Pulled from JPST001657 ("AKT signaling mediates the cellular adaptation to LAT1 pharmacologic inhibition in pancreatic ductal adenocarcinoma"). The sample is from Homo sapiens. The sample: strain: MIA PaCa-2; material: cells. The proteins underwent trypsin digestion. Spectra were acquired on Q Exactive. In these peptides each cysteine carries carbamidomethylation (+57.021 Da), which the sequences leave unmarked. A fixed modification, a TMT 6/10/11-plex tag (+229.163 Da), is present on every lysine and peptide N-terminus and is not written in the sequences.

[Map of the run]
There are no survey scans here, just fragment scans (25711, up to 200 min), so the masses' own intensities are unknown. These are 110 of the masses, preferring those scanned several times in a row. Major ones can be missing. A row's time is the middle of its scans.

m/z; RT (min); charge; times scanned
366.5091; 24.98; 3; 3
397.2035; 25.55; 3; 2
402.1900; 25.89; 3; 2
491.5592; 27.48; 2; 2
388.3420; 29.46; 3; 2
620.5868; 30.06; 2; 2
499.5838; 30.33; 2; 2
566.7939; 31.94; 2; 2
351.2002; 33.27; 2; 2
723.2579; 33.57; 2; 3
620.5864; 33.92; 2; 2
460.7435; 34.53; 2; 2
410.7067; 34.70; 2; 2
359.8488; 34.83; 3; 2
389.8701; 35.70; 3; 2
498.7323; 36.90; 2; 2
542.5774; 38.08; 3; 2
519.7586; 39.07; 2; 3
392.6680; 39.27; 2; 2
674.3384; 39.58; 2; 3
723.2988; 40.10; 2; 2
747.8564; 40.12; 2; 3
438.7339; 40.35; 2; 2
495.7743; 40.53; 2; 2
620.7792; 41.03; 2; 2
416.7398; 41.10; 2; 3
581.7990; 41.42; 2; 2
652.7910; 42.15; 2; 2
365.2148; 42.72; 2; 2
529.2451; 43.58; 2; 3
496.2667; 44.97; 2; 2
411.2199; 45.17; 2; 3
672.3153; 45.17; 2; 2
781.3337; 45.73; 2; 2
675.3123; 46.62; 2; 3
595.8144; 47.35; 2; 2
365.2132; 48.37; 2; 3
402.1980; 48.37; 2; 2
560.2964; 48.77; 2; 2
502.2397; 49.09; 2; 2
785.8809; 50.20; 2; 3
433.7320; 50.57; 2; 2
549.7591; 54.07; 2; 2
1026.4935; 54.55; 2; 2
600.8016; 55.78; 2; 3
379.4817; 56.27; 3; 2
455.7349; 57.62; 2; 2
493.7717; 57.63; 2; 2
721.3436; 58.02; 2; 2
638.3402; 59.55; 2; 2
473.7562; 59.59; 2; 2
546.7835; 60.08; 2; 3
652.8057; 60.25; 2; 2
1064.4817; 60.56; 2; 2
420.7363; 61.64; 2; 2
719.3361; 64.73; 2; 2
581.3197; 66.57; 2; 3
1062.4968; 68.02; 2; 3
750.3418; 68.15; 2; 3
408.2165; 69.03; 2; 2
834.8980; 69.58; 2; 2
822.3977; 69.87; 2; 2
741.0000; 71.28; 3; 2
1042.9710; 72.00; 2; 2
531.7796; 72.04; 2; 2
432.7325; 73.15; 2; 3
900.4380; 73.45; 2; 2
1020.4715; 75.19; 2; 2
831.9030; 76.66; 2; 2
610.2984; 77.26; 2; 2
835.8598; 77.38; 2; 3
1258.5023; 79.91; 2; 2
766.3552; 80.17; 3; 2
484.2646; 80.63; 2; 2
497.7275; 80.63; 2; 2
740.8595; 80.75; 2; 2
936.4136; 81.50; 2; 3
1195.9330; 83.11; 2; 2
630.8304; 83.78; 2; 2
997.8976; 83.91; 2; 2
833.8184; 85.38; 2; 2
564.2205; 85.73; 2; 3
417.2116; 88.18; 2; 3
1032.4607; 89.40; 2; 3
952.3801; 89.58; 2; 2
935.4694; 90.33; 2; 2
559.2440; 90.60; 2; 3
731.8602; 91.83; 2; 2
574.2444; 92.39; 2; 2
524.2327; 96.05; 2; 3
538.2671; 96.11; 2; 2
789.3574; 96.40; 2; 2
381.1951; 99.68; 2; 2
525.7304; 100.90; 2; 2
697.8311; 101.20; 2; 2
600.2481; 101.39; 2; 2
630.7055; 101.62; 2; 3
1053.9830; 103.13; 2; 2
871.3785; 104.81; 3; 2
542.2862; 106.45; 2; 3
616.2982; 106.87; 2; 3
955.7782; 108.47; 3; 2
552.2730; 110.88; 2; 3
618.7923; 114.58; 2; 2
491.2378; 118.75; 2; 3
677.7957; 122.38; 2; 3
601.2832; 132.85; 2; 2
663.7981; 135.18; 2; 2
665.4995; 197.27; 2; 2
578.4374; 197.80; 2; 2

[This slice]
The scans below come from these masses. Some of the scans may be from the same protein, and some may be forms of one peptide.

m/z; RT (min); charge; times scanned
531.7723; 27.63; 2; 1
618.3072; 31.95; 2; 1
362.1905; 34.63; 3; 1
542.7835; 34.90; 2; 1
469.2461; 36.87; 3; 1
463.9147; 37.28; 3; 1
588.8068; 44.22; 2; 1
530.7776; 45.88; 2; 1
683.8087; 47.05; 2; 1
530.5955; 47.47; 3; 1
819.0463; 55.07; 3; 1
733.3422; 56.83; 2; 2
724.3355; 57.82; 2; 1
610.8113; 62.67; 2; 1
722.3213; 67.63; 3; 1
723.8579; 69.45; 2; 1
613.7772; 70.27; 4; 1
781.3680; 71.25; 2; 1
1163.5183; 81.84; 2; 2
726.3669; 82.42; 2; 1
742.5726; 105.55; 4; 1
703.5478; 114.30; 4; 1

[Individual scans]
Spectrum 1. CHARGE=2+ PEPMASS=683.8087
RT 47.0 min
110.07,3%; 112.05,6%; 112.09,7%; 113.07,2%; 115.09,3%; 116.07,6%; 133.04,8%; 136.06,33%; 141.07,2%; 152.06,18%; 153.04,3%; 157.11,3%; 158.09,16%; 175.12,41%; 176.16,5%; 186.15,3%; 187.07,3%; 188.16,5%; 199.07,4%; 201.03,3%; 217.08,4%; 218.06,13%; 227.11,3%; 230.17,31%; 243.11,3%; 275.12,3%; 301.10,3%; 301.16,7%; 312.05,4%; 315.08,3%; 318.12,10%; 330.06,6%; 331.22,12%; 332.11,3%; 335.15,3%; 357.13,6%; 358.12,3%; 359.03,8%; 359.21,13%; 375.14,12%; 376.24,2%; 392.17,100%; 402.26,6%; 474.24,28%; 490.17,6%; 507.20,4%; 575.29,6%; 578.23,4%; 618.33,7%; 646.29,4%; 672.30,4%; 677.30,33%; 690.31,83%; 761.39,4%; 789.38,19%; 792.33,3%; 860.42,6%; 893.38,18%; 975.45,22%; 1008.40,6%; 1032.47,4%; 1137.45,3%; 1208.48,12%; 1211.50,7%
Ions assigned:
y1: 175.12
y2: 335.15
y3: 392.17
y4: 507.20
y5: 578.23
y6: 677.30
y7: 792.33
y8: 893.38
y9: 1008.40
b1: 359.21
b2: 474.24
b3: 575.29
b4: 690.31
b5: 789.38
b6: 860.42
b7: 975.45
b8: 1032.47
y1-H2O: 157.11
y1-NH3: 158.09
y2-NH3: 318.12
y3-NH3: 375.14
y4-NH3: 490.17
b4-H2O: 672.30
a1: 331.22
a5: 761.39
AD internal: 187.07
DT-H2O internal: 199.07
DT internal: 217.08
GC internal: 218.06
DTD internal: 332.11
imm(R-NH3): 112.09
imm(C(cam)): 133.04
cleaved tag: 230.17
Proposed peptide: EDTDVADGCR
Certainty: confident
Competing matches: none
Protein: Protein AHNAK2 (AHNAK2, Q8IVF2)

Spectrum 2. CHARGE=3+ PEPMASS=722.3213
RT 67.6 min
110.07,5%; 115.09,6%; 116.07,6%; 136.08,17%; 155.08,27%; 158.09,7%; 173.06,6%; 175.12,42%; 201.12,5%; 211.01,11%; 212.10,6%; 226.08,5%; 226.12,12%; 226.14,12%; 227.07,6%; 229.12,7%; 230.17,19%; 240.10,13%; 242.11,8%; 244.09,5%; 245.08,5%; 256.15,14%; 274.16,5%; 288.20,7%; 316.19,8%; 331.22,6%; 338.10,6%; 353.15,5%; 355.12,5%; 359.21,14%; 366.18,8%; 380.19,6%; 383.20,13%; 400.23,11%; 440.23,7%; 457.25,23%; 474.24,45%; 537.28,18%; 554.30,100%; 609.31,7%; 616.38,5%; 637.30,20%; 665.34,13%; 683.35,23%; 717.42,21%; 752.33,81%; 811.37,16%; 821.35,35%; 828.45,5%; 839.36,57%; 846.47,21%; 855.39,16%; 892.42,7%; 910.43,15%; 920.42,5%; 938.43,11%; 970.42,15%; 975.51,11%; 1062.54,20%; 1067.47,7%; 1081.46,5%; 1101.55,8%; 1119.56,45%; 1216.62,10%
Ions assigned:
y1: 175.12
y3: 400.23
y4: 457.25
y5: 554.30
y6: 683.35
y8: 855.39
y9: 970.42
b1: 359.21
b2: 474.24
b3: 637.30
b4: 752.33
b5: 839.36
b6: 938.43
b7: 1067.47
y1-NH3: 158.09
y3-NH3: 383.20
y4-NH3: 440.23
y5-NH3: 537.28
y6-H2O: 665.34
y10-NH3: 1081.46
b5-H2O: 821.35
b6-H2O: 920.42
a1: 331.22
a3: 609.31
a5: 811.37
a6: 910.43
PG internal: 155.08
DG internal: 173.06
VE-CO internal: 201.12
PQ internal: 226.12
DE-H2O internal: 227.07
VE internal: 229.12
QD internal: 244.09
DE internal: 245.08
PGPQ internal: 380.19
imm(Y): 136.08
cleaved tag: 230.17
Proposed peptide: EDYDSVEQDGDEPGPQR
Certainty: confident
Competing matches: none
Protein: RNA-binding protein 8A (RBM8A, Q9Y5S9)

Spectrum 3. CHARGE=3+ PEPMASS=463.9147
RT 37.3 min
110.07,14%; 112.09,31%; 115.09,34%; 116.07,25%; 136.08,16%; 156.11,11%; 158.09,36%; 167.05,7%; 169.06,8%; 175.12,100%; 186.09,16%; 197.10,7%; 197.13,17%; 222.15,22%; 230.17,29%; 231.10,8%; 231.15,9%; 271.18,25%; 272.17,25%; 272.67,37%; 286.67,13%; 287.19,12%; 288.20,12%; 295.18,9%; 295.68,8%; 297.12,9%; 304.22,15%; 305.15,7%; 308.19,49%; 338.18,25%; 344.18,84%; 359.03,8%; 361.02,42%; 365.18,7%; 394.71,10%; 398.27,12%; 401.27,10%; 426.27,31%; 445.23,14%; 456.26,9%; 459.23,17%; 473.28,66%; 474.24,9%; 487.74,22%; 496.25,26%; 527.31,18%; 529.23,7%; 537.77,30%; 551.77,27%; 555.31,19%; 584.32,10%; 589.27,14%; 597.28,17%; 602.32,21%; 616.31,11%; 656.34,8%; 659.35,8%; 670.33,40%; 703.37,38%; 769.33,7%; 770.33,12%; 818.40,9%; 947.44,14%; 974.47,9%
Ions assigned:
y1: 175.12
y2: 288.20
y4: 473.28
y5: 602.32
y6: 703.37
y7: 818.40
y8: 947.44
b1: 287.19
b2(2+): 222.15
b3(2+): 286.67
b4(2+): 344.18
b5(2+): 394.71
b6(2+): 459.23
b7: 974.47
b7(2+): 487.74
b8(2+): 551.77
y1-NH3: 158.09
y2-NH3: 271.18
y4-NH3: 456.26
y5-H2O: 584.32
b2-NH3: 426.27
b3-NH3: 555.31
b4-NH3: 670.33
GQ internal: 186.09
TE internal: 231.10
imm(R-NH3): 112.09
cleaved tag: 230.17
Proposed peptide: GREDTEGQIR
Certainty: confident
Competing matches: none
Protein: Protein AHNAK2 (AHNAK2, Q8IVF2)

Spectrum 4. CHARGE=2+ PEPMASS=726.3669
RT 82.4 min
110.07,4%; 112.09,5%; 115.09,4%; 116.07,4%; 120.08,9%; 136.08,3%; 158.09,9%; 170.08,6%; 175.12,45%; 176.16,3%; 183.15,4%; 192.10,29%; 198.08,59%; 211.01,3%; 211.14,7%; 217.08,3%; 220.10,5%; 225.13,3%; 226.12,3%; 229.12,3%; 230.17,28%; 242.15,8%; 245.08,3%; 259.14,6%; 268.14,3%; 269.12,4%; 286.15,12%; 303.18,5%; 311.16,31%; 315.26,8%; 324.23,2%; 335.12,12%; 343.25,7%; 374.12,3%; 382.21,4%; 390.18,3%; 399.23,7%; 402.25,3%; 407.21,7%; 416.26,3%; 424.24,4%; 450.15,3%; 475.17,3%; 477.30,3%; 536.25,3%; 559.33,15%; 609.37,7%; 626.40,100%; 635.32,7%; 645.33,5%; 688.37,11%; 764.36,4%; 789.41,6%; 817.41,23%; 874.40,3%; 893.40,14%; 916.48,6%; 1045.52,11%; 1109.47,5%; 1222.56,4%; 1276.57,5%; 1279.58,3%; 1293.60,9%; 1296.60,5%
Ions assigned:
y1: 175.12
y3: 407.21
y4: 536.25
y5: 635.32
y6: 764.36
y7: 893.40
y9: 1109.47
b1: 343.25
b3: 559.33
b4: 688.37
b5: 817.41
b6: 916.48
b7: 1045.52
y1-NH3: 158.09
y2-NH3: 259.14
y3-NH3: 390.18
a1: 315.26
a5: 789.41
DEE internal: 374.12
TDEE internal: 475.17
imm(R-NH3): 112.09
cleaved tag: 230.17
Proposed peptide: LTDEEVEMTR
Certainty: confident
Competing matches: none
Protein: Mitochondrial-processing peptidase subunit alpha (PMPCA, Q10713)

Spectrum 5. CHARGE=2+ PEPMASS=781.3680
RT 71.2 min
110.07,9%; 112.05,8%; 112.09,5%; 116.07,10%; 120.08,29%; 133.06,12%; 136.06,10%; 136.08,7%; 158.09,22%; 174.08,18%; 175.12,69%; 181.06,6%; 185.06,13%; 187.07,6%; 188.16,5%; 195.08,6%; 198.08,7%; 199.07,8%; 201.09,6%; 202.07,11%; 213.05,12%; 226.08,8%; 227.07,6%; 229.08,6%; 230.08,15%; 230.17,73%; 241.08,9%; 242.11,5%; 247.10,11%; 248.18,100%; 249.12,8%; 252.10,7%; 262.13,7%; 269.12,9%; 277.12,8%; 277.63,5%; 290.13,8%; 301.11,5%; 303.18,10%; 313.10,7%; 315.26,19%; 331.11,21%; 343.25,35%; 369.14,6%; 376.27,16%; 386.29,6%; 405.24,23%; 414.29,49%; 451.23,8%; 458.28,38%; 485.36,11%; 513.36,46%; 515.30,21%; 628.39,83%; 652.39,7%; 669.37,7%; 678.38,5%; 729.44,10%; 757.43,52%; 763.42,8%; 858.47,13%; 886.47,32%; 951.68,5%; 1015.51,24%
Ions assigned:
y1: 133.06
y2: 247.10
b1: 343.25
b2: 414.29
b3: 513.36
b4: 628.39
b5: 757.43
b6: 886.47
b7: 1015.51
y2-NH3: 230.08
a1: 315.26
a2: 386.29
a3: 485.36
a6: 858.47
NAD internal: 301.11
cleaved tag: 230.17
Proposed peptide: LAVDEEENADNN
Certainty: probable
Competing matches: none
Protein: Transferrin receptor protein 1 (TFRC, P02786)

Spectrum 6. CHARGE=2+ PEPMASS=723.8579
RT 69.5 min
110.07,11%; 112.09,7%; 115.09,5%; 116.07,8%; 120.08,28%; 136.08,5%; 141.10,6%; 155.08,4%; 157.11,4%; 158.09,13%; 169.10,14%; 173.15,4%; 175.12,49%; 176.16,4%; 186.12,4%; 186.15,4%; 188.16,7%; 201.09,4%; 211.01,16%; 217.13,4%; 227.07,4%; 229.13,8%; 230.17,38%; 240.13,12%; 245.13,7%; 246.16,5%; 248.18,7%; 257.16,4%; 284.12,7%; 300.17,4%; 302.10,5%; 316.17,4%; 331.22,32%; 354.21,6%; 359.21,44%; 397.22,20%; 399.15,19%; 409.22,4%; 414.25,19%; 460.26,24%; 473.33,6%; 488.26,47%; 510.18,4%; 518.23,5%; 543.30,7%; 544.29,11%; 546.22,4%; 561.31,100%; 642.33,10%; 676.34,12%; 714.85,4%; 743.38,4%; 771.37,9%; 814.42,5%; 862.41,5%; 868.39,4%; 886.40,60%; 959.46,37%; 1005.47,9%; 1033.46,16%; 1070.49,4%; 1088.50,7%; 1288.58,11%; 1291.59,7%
Ions assigned:
y1: 175.12
y2: 246.16
y4: 414.25
y5: 561.31
y6: 676.34
y8: 862.41
y9: 959.46
y10: 1088.50
b1: 359.21
b2: 488.26
b4: 642.33
b5: 771.37
b6: 886.40
b7: 1033.46
y1-H2O: 157.11
y1-NH3: 158.09
y2-NH3: 229.13
y3-NH3: 300.17
y4-NH3: 397.22
y5-NH3: 544.29
y10-H2O: 1070.49
b6-H2O: 868.39
a1: 331.22
a2: 460.26
a5: 743.38
a7: 1005.47
precursor-H2O(2+): 714.85
PA-CO internal: 141.10
PG internal: 155.08
PA internal: 169.10
FP-CO internal: 217.13
PAA internal: 240.13
FP internal: 245.13
EPG internal: 284.12
GED internal: 302.10
FPA internal: 316.17
PGED internal: 399.15
PGEDF internal: 546.22
imm(R-NH3): 112.09
imm(F): 120.08
cleaved tag: 230.17
Proposed peptide: EEPGEDFPAAR
Certainty: confident
Competing matches: none
Protein: Transferrin receptor protein 1 (TFRC, P02786)

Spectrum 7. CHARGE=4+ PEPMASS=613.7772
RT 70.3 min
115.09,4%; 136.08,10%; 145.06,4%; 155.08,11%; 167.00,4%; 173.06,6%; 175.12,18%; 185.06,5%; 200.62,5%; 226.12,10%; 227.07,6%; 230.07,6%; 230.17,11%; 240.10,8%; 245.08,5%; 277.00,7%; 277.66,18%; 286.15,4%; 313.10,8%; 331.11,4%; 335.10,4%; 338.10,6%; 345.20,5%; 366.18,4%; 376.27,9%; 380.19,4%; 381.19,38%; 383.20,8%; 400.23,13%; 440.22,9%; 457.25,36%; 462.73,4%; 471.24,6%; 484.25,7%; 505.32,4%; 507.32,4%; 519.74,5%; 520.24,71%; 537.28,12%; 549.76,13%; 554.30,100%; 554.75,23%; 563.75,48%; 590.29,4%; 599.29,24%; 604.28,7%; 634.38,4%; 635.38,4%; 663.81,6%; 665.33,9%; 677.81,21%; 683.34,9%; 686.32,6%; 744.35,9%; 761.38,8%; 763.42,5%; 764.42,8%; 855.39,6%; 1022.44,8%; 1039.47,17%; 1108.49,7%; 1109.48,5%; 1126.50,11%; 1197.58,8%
Relative to scan 2, this peptide measures about 287.14 Da heavier. Shared peaks include scan 2's y1, y3, y4, y5, y6 and y8. Moved by the same mass: scan 2's b2 to 761.38 (b4 here), b4 to 1039.47 (b6 here), b5 to 1126.50 (b7 here).
Ions assigned:
y1: 175.12
y3: 400.23
y3(2+): 200.62
y4: 457.25
y5: 554.30
y5(2+): 277.66
y6: 683.34
y8: 855.39
b4: 761.38
b4(2+): 381.19
b5(2+): 462.73
b6: 1039.47
b6(2+): 520.24
b7: 1126.50
b7(2+): 563.75
b9(2+): 677.81
y2-NH3: 286.15
y3-NH3: 383.20
y4-NH3: 440.22
y5-NH3: 537.28
y6-H2O: 665.33
b4-NH3: 744.35
b6-NH3: 1022.44
b7-H2O: 1108.49
b7-NH3: 1109.48
b7-H2O(2+): 554.75
b8-H2O(2+): 604.28
DG-CO internal: 145.06
PG internal: 155.08
DG internal: 173.06
PQ internal: 226.12
ED-H2O internal: 227.07
ED internal: 245.08
PGPQ internal: 380.19
imm(Y): 136.08
cleaved tag: 230.17
Proposed peptide: MREDYDSVEQDGDEPGPQR
Certainty: confident
Competing matches: none
Protein: RNA-binding protein 8A (RBM8A, Q9Y5S9)

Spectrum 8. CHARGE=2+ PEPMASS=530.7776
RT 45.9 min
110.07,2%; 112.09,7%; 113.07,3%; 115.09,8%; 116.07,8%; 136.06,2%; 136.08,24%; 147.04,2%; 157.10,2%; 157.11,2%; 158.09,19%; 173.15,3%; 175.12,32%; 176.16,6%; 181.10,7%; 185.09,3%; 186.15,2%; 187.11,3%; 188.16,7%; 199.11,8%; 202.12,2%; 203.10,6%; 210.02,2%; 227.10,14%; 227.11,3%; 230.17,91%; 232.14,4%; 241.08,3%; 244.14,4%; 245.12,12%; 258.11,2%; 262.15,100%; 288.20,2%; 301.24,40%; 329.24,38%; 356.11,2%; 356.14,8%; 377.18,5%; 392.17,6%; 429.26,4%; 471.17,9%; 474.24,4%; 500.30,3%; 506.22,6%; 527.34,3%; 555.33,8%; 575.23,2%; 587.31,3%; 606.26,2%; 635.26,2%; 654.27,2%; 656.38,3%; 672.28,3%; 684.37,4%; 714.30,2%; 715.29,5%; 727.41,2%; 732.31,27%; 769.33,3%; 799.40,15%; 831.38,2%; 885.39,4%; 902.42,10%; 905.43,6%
Ions assigned:
y1: 175.12
y2: 262.15
y3: 377.18
y4: 506.22
y5: 635.26
y6: 732.31
b1: 329.24
b3: 555.33
b4: 684.37
b5: 799.40
y1-H2O: 157.11
y1-NH3: 158.09
y2-H2O: 244.14
y2-NH3: 245.12
y6-H2O: 714.30
y6-NH3: 715.29
a1: 301.24
a3: 527.34
a4: 656.38
PE-CO internal: 199.11
PE internal: 227.10
PEE internal: 356.14
PEED internal: 471.17
imm(R-NH3): 112.09
cleaved tag: 230.17
Proposed peptide: VPEEDSR
Certainty: confident
Competing matches: none
Protein: Protein HEXIM1 (HEXIM1, O94992)

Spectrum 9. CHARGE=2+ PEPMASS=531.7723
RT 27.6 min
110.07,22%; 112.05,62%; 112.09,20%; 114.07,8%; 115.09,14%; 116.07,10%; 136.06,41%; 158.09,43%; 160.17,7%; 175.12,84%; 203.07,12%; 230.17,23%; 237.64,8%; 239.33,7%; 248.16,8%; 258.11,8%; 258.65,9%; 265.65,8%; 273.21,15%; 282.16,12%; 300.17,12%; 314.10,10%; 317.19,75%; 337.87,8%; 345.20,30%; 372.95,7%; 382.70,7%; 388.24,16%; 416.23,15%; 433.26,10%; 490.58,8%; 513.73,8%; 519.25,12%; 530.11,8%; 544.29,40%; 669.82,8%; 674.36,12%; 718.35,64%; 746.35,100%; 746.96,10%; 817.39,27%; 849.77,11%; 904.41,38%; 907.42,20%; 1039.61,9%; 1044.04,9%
Ions assigned:
y1: 175.12
y3: 317.19
y5: 519.25
y7: 718.35
b1: 345.20
b2: 416.23
b3: 544.29
b5: 746.35
b6: 817.39
y1-NH3: 158.09
y3-NH3: 300.17
a2: 388.24
SN(+0.98) internal: 203.07
N(+0.98)AA internal: 258.11
imm(R-NH3): 112.09
cleaved tag: 230.17
Proposed peptide: DAQSN(+0.98)AAR
Certainty: confident
Competing matches: none
Protein: ATP-dependent RNA helicase A (DHX9, Q08211)

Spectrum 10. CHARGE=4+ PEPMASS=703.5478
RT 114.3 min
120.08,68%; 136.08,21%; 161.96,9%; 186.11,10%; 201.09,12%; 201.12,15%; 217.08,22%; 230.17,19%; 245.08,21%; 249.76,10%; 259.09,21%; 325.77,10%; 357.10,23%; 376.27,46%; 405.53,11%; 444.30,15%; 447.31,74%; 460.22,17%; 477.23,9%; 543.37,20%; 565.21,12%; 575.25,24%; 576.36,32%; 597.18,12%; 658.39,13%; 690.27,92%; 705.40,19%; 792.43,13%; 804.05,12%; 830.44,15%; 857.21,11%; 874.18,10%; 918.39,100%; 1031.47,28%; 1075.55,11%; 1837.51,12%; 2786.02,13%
Ions assigned:
y1: 376.27
y2: 447.31
y3: 576.36
y4: 705.40
y5: 792.43
b2: 460.22
b3: 575.25
b4: 690.27
b6: 918.39
b7: 1031.47
EA internal: 201.09
ES internal: 217.08
DE internal: 245.08
EE internal: 259.09
imm(F): 120.08
cleaved tag: 230.17
Proposed peptide: DDDDIDLFGS(+79.97)DDEEESEEAK
Certainty: probable
Competing matches: none
Protein: Elongation factor 1-beta (EEF1B2, P24534)

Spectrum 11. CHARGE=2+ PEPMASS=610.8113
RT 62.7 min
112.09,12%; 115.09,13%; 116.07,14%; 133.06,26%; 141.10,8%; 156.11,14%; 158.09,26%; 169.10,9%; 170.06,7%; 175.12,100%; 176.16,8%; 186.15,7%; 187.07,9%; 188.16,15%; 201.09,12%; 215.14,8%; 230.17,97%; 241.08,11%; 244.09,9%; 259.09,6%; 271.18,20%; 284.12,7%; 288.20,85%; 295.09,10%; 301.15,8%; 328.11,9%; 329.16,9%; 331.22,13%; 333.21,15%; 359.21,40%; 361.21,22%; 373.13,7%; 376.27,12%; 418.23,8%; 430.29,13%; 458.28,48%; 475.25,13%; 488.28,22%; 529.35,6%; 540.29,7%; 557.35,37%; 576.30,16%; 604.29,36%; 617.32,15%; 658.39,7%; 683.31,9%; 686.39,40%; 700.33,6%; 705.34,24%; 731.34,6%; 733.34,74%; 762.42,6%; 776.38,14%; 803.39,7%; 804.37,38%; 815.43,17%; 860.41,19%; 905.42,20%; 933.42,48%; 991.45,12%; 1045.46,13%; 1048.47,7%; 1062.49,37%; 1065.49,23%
Ions assigned:
y1: 175.12
y2: 288.20
y4: 488.28
y5: 617.32
y7: 803.39
y8: 860.41
b1: 361.21
b2: 418.23
b3: 475.25
b4: 604.29
b5: 733.34
b6: 804.37
b7: 933.42
y1-NH3: 158.09
y2-NH3: 271.18
a1: 333.21
a4: 576.30
a5: 705.34
a6: 776.38
a7: 905.42
GE internal: 187.07
EA internal: 201.09
EE-H2O internal: 241.08
GGE internal: 244.09
EE internal: 259.09
GGEE internal: 373.13
imm(R-NH3): 112.09
cleaved tag: 230.17
Proposed peptide: MGGEEAEIR
Certainty: confident
Competing matches: none
Protein: ATP-dependent RNA helicase A (DHX9, Q08211)

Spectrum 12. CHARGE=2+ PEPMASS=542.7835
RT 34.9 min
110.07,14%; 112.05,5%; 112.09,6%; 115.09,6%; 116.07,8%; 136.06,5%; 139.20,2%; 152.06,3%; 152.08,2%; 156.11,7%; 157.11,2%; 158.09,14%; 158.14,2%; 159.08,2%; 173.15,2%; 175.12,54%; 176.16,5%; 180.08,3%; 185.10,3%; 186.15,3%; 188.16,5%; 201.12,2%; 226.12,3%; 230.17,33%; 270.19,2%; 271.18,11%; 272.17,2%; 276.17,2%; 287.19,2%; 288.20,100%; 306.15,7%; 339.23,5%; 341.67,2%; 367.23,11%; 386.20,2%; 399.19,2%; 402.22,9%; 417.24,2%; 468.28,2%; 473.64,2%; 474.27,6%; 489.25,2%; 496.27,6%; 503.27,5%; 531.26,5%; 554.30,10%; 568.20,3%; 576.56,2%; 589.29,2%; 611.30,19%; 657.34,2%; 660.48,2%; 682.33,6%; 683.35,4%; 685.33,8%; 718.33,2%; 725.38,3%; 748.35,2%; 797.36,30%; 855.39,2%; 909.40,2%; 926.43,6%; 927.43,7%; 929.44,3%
Ions assigned:
y1: 175.12
y2: 288.20
y4: 474.27
y5: 589.29
y6: 718.33
b1: 367.23
b2: 496.27
b3: 611.30
b4: 682.33
b4(2+): 341.67
b5: 797.36
b5(2+): 399.19
y1-H2O: 157.11
y1-NH3: 158.09
y2-H2O: 270.19
y2-NH3: 271.18
y3-NH3: 386.20
a1: 339.23
a2: 468.28
imm(H): 110.07
imm(R-NH3): 112.09
cleaved tag: 230.17
Proposed peptide: HEDADIR
Certainty: confident
Competing matches: none
Protein: Beta-glucuronidase (GUSB, P08236)

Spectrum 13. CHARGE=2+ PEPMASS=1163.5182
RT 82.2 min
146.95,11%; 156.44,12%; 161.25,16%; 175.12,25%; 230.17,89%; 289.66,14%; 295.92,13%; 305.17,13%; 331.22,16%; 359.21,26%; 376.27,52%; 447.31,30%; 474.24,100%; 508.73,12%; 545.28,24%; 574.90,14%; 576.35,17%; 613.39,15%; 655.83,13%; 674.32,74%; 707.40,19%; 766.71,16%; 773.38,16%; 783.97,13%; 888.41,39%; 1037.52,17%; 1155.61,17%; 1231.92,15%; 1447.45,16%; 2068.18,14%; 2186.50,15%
Ions assigned: none
Proposed peptide: none found

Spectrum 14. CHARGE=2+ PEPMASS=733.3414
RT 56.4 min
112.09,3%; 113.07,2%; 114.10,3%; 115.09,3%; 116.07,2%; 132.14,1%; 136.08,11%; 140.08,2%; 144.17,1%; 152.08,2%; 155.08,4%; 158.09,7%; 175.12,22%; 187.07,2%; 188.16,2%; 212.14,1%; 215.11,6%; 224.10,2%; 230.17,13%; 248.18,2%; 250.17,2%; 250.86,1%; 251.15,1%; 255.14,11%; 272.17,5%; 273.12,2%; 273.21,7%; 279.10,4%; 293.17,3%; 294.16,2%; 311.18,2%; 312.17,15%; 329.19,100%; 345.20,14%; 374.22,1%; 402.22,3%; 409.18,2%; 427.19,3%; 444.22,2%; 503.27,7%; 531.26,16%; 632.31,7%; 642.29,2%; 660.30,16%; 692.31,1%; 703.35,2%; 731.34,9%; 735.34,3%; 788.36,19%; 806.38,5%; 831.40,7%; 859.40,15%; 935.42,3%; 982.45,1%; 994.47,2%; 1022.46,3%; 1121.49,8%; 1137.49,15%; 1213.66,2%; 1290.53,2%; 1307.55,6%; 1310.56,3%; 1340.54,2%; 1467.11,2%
Ions assigned:
y1: 175.12
y2: 272.17
y3: 329.19
y4: 444.22
y7: 735.34
y8: 806.38
y9: 935.42
y11: 1121.49
b1: 345.20
b2: 402.22
b3: 531.26
b4: 660.30
b5: 731.34
b6: 788.36
b7: 859.40
b8: 1022.46
b9: 1137.49
y1-NH3: 158.09
y2-NH3: 255.14
y3-H2O: 311.18
y3-NH3: 312.17
y4-NH3: 427.19
b4-H2O: 642.29
a2: 374.22
a3: 503.27
a4: 632.31
a5: 703.35
a7: 831.40
a8: 994.47
GP internal: 155.08
GE internal: 187.07
YD internal: 279.10
imm(R-NH3): 112.09
imm(Y): 136.08
cleaved tag: 230.17
Proposed peptide: DGEEAGAYDGPR
Certainty: confident
Competing matches: none
Protein: Protein disulfide-isomerase A3 (PDIA3, P30101)

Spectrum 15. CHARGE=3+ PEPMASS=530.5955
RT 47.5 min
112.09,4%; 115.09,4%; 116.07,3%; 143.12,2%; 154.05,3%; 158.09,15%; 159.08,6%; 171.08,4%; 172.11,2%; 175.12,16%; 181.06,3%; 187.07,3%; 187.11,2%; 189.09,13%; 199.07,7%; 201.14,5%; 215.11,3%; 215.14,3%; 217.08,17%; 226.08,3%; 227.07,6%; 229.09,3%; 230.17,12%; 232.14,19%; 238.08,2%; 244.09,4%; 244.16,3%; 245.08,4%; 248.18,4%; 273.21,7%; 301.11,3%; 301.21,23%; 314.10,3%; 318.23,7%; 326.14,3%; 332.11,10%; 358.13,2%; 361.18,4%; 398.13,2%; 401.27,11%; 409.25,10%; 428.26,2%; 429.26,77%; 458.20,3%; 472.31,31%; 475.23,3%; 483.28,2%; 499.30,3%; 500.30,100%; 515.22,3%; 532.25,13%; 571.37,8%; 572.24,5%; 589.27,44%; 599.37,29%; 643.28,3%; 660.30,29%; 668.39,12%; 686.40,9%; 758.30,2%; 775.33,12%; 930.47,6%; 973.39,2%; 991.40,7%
Ions assigned:
y1: 175.12
y2: 232.14
y3: 361.18
y4: 475.23
y5: 532.25
y6: 589.27
y7: 660.30
y8: 775.33
y10: 991.40
b1: 301.21
b2: 429.26
b3: 500.30
b4: 599.37
b5: 686.40
b7: 930.47
y1-NH3: 158.09
y2-NH3: 215.11
y4-NH3: 458.20
y5-NH3: 515.22
y6-NH3: 572.24
y7-NH3: 643.28
y8-NH3: 758.30
y10-H2O: 973.39
b3-NH3: 483.28
b5-H2O: 668.39
a1: 273.21
a2: 401.27
a3: 472.31
a4: 571.37
DA-CO internal: 159.08
DA internal: 187.07
VS internal: 187.11
SE-CO internal: 189.09
SE-H2O internal: 199.07
SE internal: 217.08
NE-H2O internal: 226.08
ED-H2O internal: 227.07
GGN internal: 229.09
NE internal: 244.09
ED internal: 245.08
GNE internal: 301.11
SED-H2O internal: 314.10
SED internal: 332.11
GGNE internal: 358.13
imm(R-NH3): 112.09
cleaved tag: 230.17
Proposed peptide: AQAVSEDAGGNEGR
Certainty: confident
Competing matches: none
Protein: Eukaryotic translation initiation factor 3 subunit B (EIF3B, P55884)

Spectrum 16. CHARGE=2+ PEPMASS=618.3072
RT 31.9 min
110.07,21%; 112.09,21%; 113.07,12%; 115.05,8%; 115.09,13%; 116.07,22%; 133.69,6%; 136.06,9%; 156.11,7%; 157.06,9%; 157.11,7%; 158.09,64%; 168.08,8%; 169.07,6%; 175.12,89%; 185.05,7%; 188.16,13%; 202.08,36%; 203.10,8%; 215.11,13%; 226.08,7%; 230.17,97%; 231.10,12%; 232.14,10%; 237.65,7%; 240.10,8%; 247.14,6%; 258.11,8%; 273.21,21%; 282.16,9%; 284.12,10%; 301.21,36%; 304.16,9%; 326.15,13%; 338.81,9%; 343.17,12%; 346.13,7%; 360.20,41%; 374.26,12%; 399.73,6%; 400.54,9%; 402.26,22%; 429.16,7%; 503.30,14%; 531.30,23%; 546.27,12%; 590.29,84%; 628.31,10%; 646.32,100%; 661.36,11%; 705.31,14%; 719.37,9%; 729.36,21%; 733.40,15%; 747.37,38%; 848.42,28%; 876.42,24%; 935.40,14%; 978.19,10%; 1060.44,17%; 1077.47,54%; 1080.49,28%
Ions assigned:
y1: 175.12
y2: 232.14
y3: 360.20
y5: 590.29
y6: 705.31
y8: 935.40
b1: 301.21
b2: 402.26
b3: 531.30
b4: 646.32
b5: 747.37
b6: 876.42
y1-H2O: 157.11
y1-NH3: 158.09
y2-NH3: 215.11
y3-NH3: 343.17
b4-H2O: 628.31
b5-H2O: 729.36
a1: 273.21
a2: 374.26
a3: 503.30
a5: 719.37
a6: 848.42
TE-CO internal: 203.10
TE internal: 231.10
EQ-H2O internal: 240.10
EQ internal: 258.11
TED internal: 346.13
imm(R-NH3): 112.09
cleaved tag: 230.17
Proposed peptide: ATEDTEQGR
Certainty: confident
Competing matches: none
Protein: Protein AHNAK2 (AHNAK2, Q8IVF2)

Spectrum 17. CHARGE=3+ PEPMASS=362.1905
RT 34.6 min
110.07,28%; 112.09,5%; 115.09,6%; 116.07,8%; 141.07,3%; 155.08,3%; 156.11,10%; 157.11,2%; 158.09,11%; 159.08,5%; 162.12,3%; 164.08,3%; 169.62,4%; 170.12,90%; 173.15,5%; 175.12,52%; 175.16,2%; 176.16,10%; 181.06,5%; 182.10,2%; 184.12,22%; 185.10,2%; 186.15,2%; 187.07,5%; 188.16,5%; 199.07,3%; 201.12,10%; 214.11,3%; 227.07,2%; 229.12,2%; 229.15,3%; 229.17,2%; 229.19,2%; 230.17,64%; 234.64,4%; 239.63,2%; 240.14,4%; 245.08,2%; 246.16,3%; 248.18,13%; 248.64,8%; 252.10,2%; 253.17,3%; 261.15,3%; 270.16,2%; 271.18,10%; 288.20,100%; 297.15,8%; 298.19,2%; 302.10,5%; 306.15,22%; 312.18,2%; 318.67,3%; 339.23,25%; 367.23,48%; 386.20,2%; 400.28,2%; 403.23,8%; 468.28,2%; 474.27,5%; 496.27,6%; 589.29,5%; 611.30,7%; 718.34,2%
The same neutral mass as scan 12, at another charge and at about the same time. Recurring here: that scan's b1, b2, b3, y1, y2, y4, y5 and y6.
Ions assigned:
y1: 175.12
y2: 288.20
y3: 403.23
y4: 474.27
y5: 589.29
y6: 718.34
b1: 367.23
b1(2+): 184.12
b2: 496.27
b2(2+): 248.64
b3: 611.30
b3(2+): 306.15
y1-H2O: 157.11
y1-NH3: 158.09
y2-NH3: 271.18
y3-NH3: 386.20
b2-H2O(2+): 239.63
b3-H2O(2+): 297.15
a1: 339.23
a2: 468.28
DA-CO internal: 159.08
DA internal: 187.07
DI-CO internal: 201.12
ED-H2O internal: 227.07
DI internal: 229.12
ED internal: 245.08
DAD internal: 302.10
imm(H): 110.07
imm(R-NH3): 112.09
cleaved tag: 230.17
Proposed peptide: HEDADIR
Certainty: confident
Competing matches: none
Protein: Beta-glucuronidase (GUSB, P08236)

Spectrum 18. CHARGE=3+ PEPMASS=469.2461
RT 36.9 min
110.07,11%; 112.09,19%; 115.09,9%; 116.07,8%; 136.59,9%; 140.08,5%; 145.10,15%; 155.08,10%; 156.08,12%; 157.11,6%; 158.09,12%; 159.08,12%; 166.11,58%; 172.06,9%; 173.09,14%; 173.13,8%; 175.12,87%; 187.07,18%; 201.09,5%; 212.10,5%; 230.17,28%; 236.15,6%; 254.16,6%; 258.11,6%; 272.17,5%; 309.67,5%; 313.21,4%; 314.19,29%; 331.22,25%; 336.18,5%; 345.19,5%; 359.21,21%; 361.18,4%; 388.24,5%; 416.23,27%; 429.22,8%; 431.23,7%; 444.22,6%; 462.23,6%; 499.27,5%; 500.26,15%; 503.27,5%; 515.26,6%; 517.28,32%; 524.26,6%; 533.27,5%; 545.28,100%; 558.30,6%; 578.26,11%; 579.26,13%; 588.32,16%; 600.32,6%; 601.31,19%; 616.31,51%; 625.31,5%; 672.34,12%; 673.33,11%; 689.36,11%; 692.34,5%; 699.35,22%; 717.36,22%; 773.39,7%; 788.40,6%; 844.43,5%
Ions assigned:
y1: 175.12
y2: 331.22
y2(2+): 166.11
y4: 517.28
y5(2+): 309.67
y6: 689.36
y6(2+): 345.19
y8(2+): 431.23
y10(2+): 524.26
b1: 359.21
b2: 416.23
b3: 545.28
b4: 616.31
b5: 717.36
b6: 788.40
y1-H2O: 157.11
y1-NH3: 158.09
y2-H2O: 313.21
y2-NH3: 314.19
y3-NH3: 429.22
y4-H2O: 499.27
y4-NH3: 500.26
y5-H2O: 600.32
y5-NH3: 601.31
y6-NH3: 672.34
y6-H2O(2+): 336.18
y7-NH3: 773.39
y8-NH3: 844.43
y10-H2O(2+): 515.26
b5-H2O: 699.35
a2: 388.24
a4: 588.32
AT-CO internal: 145.10
AT-H2O internal: 155.08
GE-CO internal: 159.08
AT internal: 173.09
GE internal: 187.07
EA internal: 201.09
GEA internal: 258.11
TADR internal: 444.22
imm(R-NH3): 112.09
cleaved tag: 230.17
Proposed peptide: EGEATATADRR
Certainty: confident
Competing matches: none
Protein: Protein AHNAK2 (AHNAK2, Q8IVF2)

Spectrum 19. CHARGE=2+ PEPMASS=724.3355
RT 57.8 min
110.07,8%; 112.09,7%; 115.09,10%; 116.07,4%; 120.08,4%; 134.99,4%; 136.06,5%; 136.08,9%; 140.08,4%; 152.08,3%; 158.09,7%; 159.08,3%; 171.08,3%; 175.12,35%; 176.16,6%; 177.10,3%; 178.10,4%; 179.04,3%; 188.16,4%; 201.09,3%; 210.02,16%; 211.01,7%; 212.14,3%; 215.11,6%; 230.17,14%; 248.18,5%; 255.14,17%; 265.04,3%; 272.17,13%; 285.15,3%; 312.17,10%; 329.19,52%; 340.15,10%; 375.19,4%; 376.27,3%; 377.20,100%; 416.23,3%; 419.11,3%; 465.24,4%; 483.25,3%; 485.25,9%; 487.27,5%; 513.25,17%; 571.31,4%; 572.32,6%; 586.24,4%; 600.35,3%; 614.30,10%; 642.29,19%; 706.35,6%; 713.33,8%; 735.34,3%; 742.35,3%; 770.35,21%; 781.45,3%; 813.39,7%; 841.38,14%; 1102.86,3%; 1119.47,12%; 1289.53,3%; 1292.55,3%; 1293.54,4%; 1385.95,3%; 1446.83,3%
Against scan 14, this peptide measures about 18.01 Da lighter. The peaks in common include that scan's y1, y2, y3 and y7. Moved by the same mass: that scan's b3 to 513.25, b4 to 642.29, b5 to 713.33, b6 to 770.35, b7 to 841.38.
Ions assigned:
y1: 175.12
y2: 272.17
y3: 329.19
y7: 735.34
b3: 513.25
b4: 642.29
b5: 713.33
b6: 770.35
b7: 841.38
b9: 1119.47
y1-NH3: 158.09
y2-NH3: 255.14
y3-NH3: 312.17
a3: 485.25
a4: 614.30
a6: 742.35
a7: 813.39
EA internal: 201.09
imm(R-NH3): 112.09
imm(Y): 136.08
cleaved tag: 230.17
Proposed peptide: D(-18.01)GEEAGAYDGPR
Certainty: likely
Competing matches: DGE(-18.01)EAGAYDGPR [unlikely]
The site of the modification is ambiguous.
Protein: Protein disulfide-isomerase A3 (PDIA3, P30101)

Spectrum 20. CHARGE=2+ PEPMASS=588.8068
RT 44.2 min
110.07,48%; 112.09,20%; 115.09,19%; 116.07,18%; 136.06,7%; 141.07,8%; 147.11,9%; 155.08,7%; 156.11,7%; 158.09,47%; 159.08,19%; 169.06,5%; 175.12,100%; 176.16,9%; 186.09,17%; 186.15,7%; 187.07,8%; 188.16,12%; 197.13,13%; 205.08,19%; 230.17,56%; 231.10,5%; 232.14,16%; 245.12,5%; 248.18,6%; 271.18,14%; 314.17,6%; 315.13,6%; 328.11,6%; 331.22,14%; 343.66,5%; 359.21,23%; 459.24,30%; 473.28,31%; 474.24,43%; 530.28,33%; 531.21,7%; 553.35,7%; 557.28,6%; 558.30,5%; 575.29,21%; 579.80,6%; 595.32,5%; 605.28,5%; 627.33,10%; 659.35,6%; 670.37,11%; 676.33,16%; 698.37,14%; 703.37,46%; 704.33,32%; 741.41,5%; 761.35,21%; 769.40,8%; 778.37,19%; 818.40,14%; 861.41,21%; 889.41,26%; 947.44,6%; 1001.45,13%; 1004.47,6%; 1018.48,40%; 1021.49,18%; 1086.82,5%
Against scan 3, this peptide measures about 213.12 Da lighter. Recurring here: that scan's y1, y4, y6 and y7. Moved by the same mass: that scan's b7 to 761.35 (b5 here).
Ions assigned:
y1: 175.12
y4: 473.28
y6: 703.37
y7: 818.40
b1: 359.21
b2: 474.24
b3: 575.29
b4: 704.33
b5: 761.35
b6: 889.41
y1-NH3: 158.09
y2-NH3: 271.18
b3-H2O: 557.28
a1: 331.22
a4: 676.33
a6: 861.41
precursor-H2O(2+): 579.80
EG-CO internal: 159.08
EG-H2O internal: 169.06
GQ internal: 186.09
EG internal: 187.07
TE internal: 231.10
EGQ internal: 315.13
imm(R-NH3): 112.09
cleaved tag: 230.17
Proposed peptide: EDTEGQIR
Certainty: confident
Competing matches: none
Protein: Protein AHNAK2 (AHNAK2, Q8IVF2)

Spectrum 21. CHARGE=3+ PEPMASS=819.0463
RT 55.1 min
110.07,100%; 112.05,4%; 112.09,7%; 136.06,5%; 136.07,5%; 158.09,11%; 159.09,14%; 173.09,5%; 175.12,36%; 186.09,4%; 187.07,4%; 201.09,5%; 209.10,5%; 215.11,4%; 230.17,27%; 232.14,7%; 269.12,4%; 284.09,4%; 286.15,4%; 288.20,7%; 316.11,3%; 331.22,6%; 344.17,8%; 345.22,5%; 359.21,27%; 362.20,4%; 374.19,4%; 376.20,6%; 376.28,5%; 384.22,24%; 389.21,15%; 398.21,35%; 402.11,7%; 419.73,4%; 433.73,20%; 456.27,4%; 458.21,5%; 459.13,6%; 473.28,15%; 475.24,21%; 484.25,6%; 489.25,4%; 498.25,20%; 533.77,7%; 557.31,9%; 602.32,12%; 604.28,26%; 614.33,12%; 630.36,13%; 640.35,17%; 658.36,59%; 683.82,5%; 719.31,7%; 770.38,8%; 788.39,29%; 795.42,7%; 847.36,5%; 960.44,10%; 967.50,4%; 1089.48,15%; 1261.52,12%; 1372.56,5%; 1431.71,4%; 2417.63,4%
Ions assigned:
y1: 175.12
y4: 473.28
y5: 602.32
y7: 788.39
y9: 960.44
y10: 1089.48
y12: 1261.52
b1: 359.21
b2: 456.27
b3: 557.31
b4: 658.36
b5: 795.42
b5(2+): 398.21
b6(2+): 433.73
b7(2+): 498.25
b8(2+): 533.77
b11(2+): 683.82
y1-NH3: 158.09
y2-NH3: 286.15
y7-H2O: 770.38
y13-NH3: 1372.56
b4-H2O: 640.35
b5-H2O(2+): 389.21
b7-H2O(2+): 489.25
a1: 331.22
a4: 630.36
AE-CO internal: 173.09
QG internal: 186.09
EG internal: 187.07
AE internal: 201.09
HA internal: 209.10
GEE internal: 316.11
imm(H): 110.07
imm(R-NH3): 112.09
cleaved tag: 230.17
Proposed peptide: EPTTHAEAQGDEGDGEEGLQR
Certainty: confident
Competing matches: none
Protein: Protein AHNAK2 (AHNAK2, Q8IVF2)

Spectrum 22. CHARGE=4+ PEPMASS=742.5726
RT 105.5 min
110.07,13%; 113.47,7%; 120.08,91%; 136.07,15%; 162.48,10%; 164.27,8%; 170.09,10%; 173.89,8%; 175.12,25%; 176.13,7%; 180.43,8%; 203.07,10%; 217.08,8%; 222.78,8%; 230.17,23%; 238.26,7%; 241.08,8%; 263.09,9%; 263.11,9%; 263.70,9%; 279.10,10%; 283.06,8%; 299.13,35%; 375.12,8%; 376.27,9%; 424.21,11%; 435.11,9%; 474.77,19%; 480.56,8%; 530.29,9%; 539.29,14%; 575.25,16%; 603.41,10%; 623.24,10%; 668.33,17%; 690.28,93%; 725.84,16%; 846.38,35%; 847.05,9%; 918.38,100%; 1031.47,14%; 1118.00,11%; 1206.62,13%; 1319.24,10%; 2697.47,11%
Relative to scan 10, this peptide measures about 156.10 Da heavier. Shared peaks include scan 10's b3, b4, b6 and b7. Shifted by that mass: that scan's y2 to 603.41 (y3 here).
Ions assigned:
y1: 175.12
y3: 603.41
y6(2+): 474.77
y7(2+): 539.29
y8: 1206.62
y9(2+): 668.33
y10(2+): 725.84
b3: 575.25
b4: 690.28
b6: 918.38
b7: 1031.47
y7-H2O(2+): 530.29
y13-H3PO4(2+): 846.38
ES internal: 217.08
imm(F): 120.08
cleaved tag: 230.17
Proposed peptide: DDDDIDLFGS(+79.97)DDEEESEEAKR
Certainty: confident
Competing matches: none
Protein: Elongation factor 1-beta (EEF1B2, P24534)

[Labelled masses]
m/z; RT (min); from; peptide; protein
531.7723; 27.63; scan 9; DAQSN(+0.98)AAR; DHX9
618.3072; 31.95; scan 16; ATEDTEQGR; AHNAK2
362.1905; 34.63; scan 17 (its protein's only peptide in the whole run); HEDADIR; GUSB (rests on one peptide)
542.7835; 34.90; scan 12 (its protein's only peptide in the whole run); HEDADIR; GUSB (rests on one peptide)
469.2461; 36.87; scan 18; EGEATATADRR; AHNAK2
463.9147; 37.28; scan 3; GREDTEGQIR; AHNAK2
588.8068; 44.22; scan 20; EDTEGQIR; AHNAK2
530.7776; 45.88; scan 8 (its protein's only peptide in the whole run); VPEEDSR; HEXIM1 (rests on one peptide)
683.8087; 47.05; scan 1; EDTDVADGCR; AHNAK2
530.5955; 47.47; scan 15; AQAVSEDAGGNEGR; EIF3B
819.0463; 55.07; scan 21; EPTTHAEAQGDEGDGEEGLQR; AHNAK2
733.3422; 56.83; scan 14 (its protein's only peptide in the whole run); DGEEAGAYDGPR; PDIA3 (rests on one peptide)
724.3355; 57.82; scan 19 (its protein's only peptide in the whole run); D(-18.01)GEEAGAYDGPR (site uncertain); PDIA3 (rests on one peptide)
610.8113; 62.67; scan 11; MGGEEAEIR; DHX9
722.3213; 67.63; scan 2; EDYDSVEQDGDEPGPQR; RBM8A
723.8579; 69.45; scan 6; EEPGEDFPAAR; TFRC
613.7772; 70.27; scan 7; MREDYDSVEQDGDEPGPQR; RBM8A
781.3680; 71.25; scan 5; LAVDEEENADNN; TFRC
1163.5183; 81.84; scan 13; unknown; -
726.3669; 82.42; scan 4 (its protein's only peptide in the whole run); LTDEEVEMTR; PMPCA (rests on one peptide)
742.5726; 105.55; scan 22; DDDDIDLFGS(+79.97)DDEEESEEAKR; EEF1B2
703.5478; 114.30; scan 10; DDDDIDLFGS(+79.97)DDEEESEEAK; EEF1B2

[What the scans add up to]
- Scans 1, 3, 16, 18, 20 and 21: 6 peptides of Protein AHNAK2 (AHNAK2, Q8IVF2). These scans cover residues 217-226, 542-562, 572-581 and 605-624 of its 5795 residues.
- Scans 2 and 7: 2 peptides of RNA-binding protein 8A (RBM8A, Q9Y5S9). These scans cover residues 50-68 of its 174 residues.
- Scans 5 and 6: 2 peptides of Transferrin receptor protein 1 (TFRC, P02786). These scans cover residues 40-51 and 110-120 of its 760 residues.
- Scans 9 and 11: 2 peptides of ATP-dependent RNA helicase A (DHX9, Q08211). These scans cover residues 56-63 and 930-938 of its 1270 residues.
- Scans 10 and 22: 2 peptides of Elongation factor 1-beta (EEF1B2, P24534). These scans cover residues 97-117 of its 225 residues.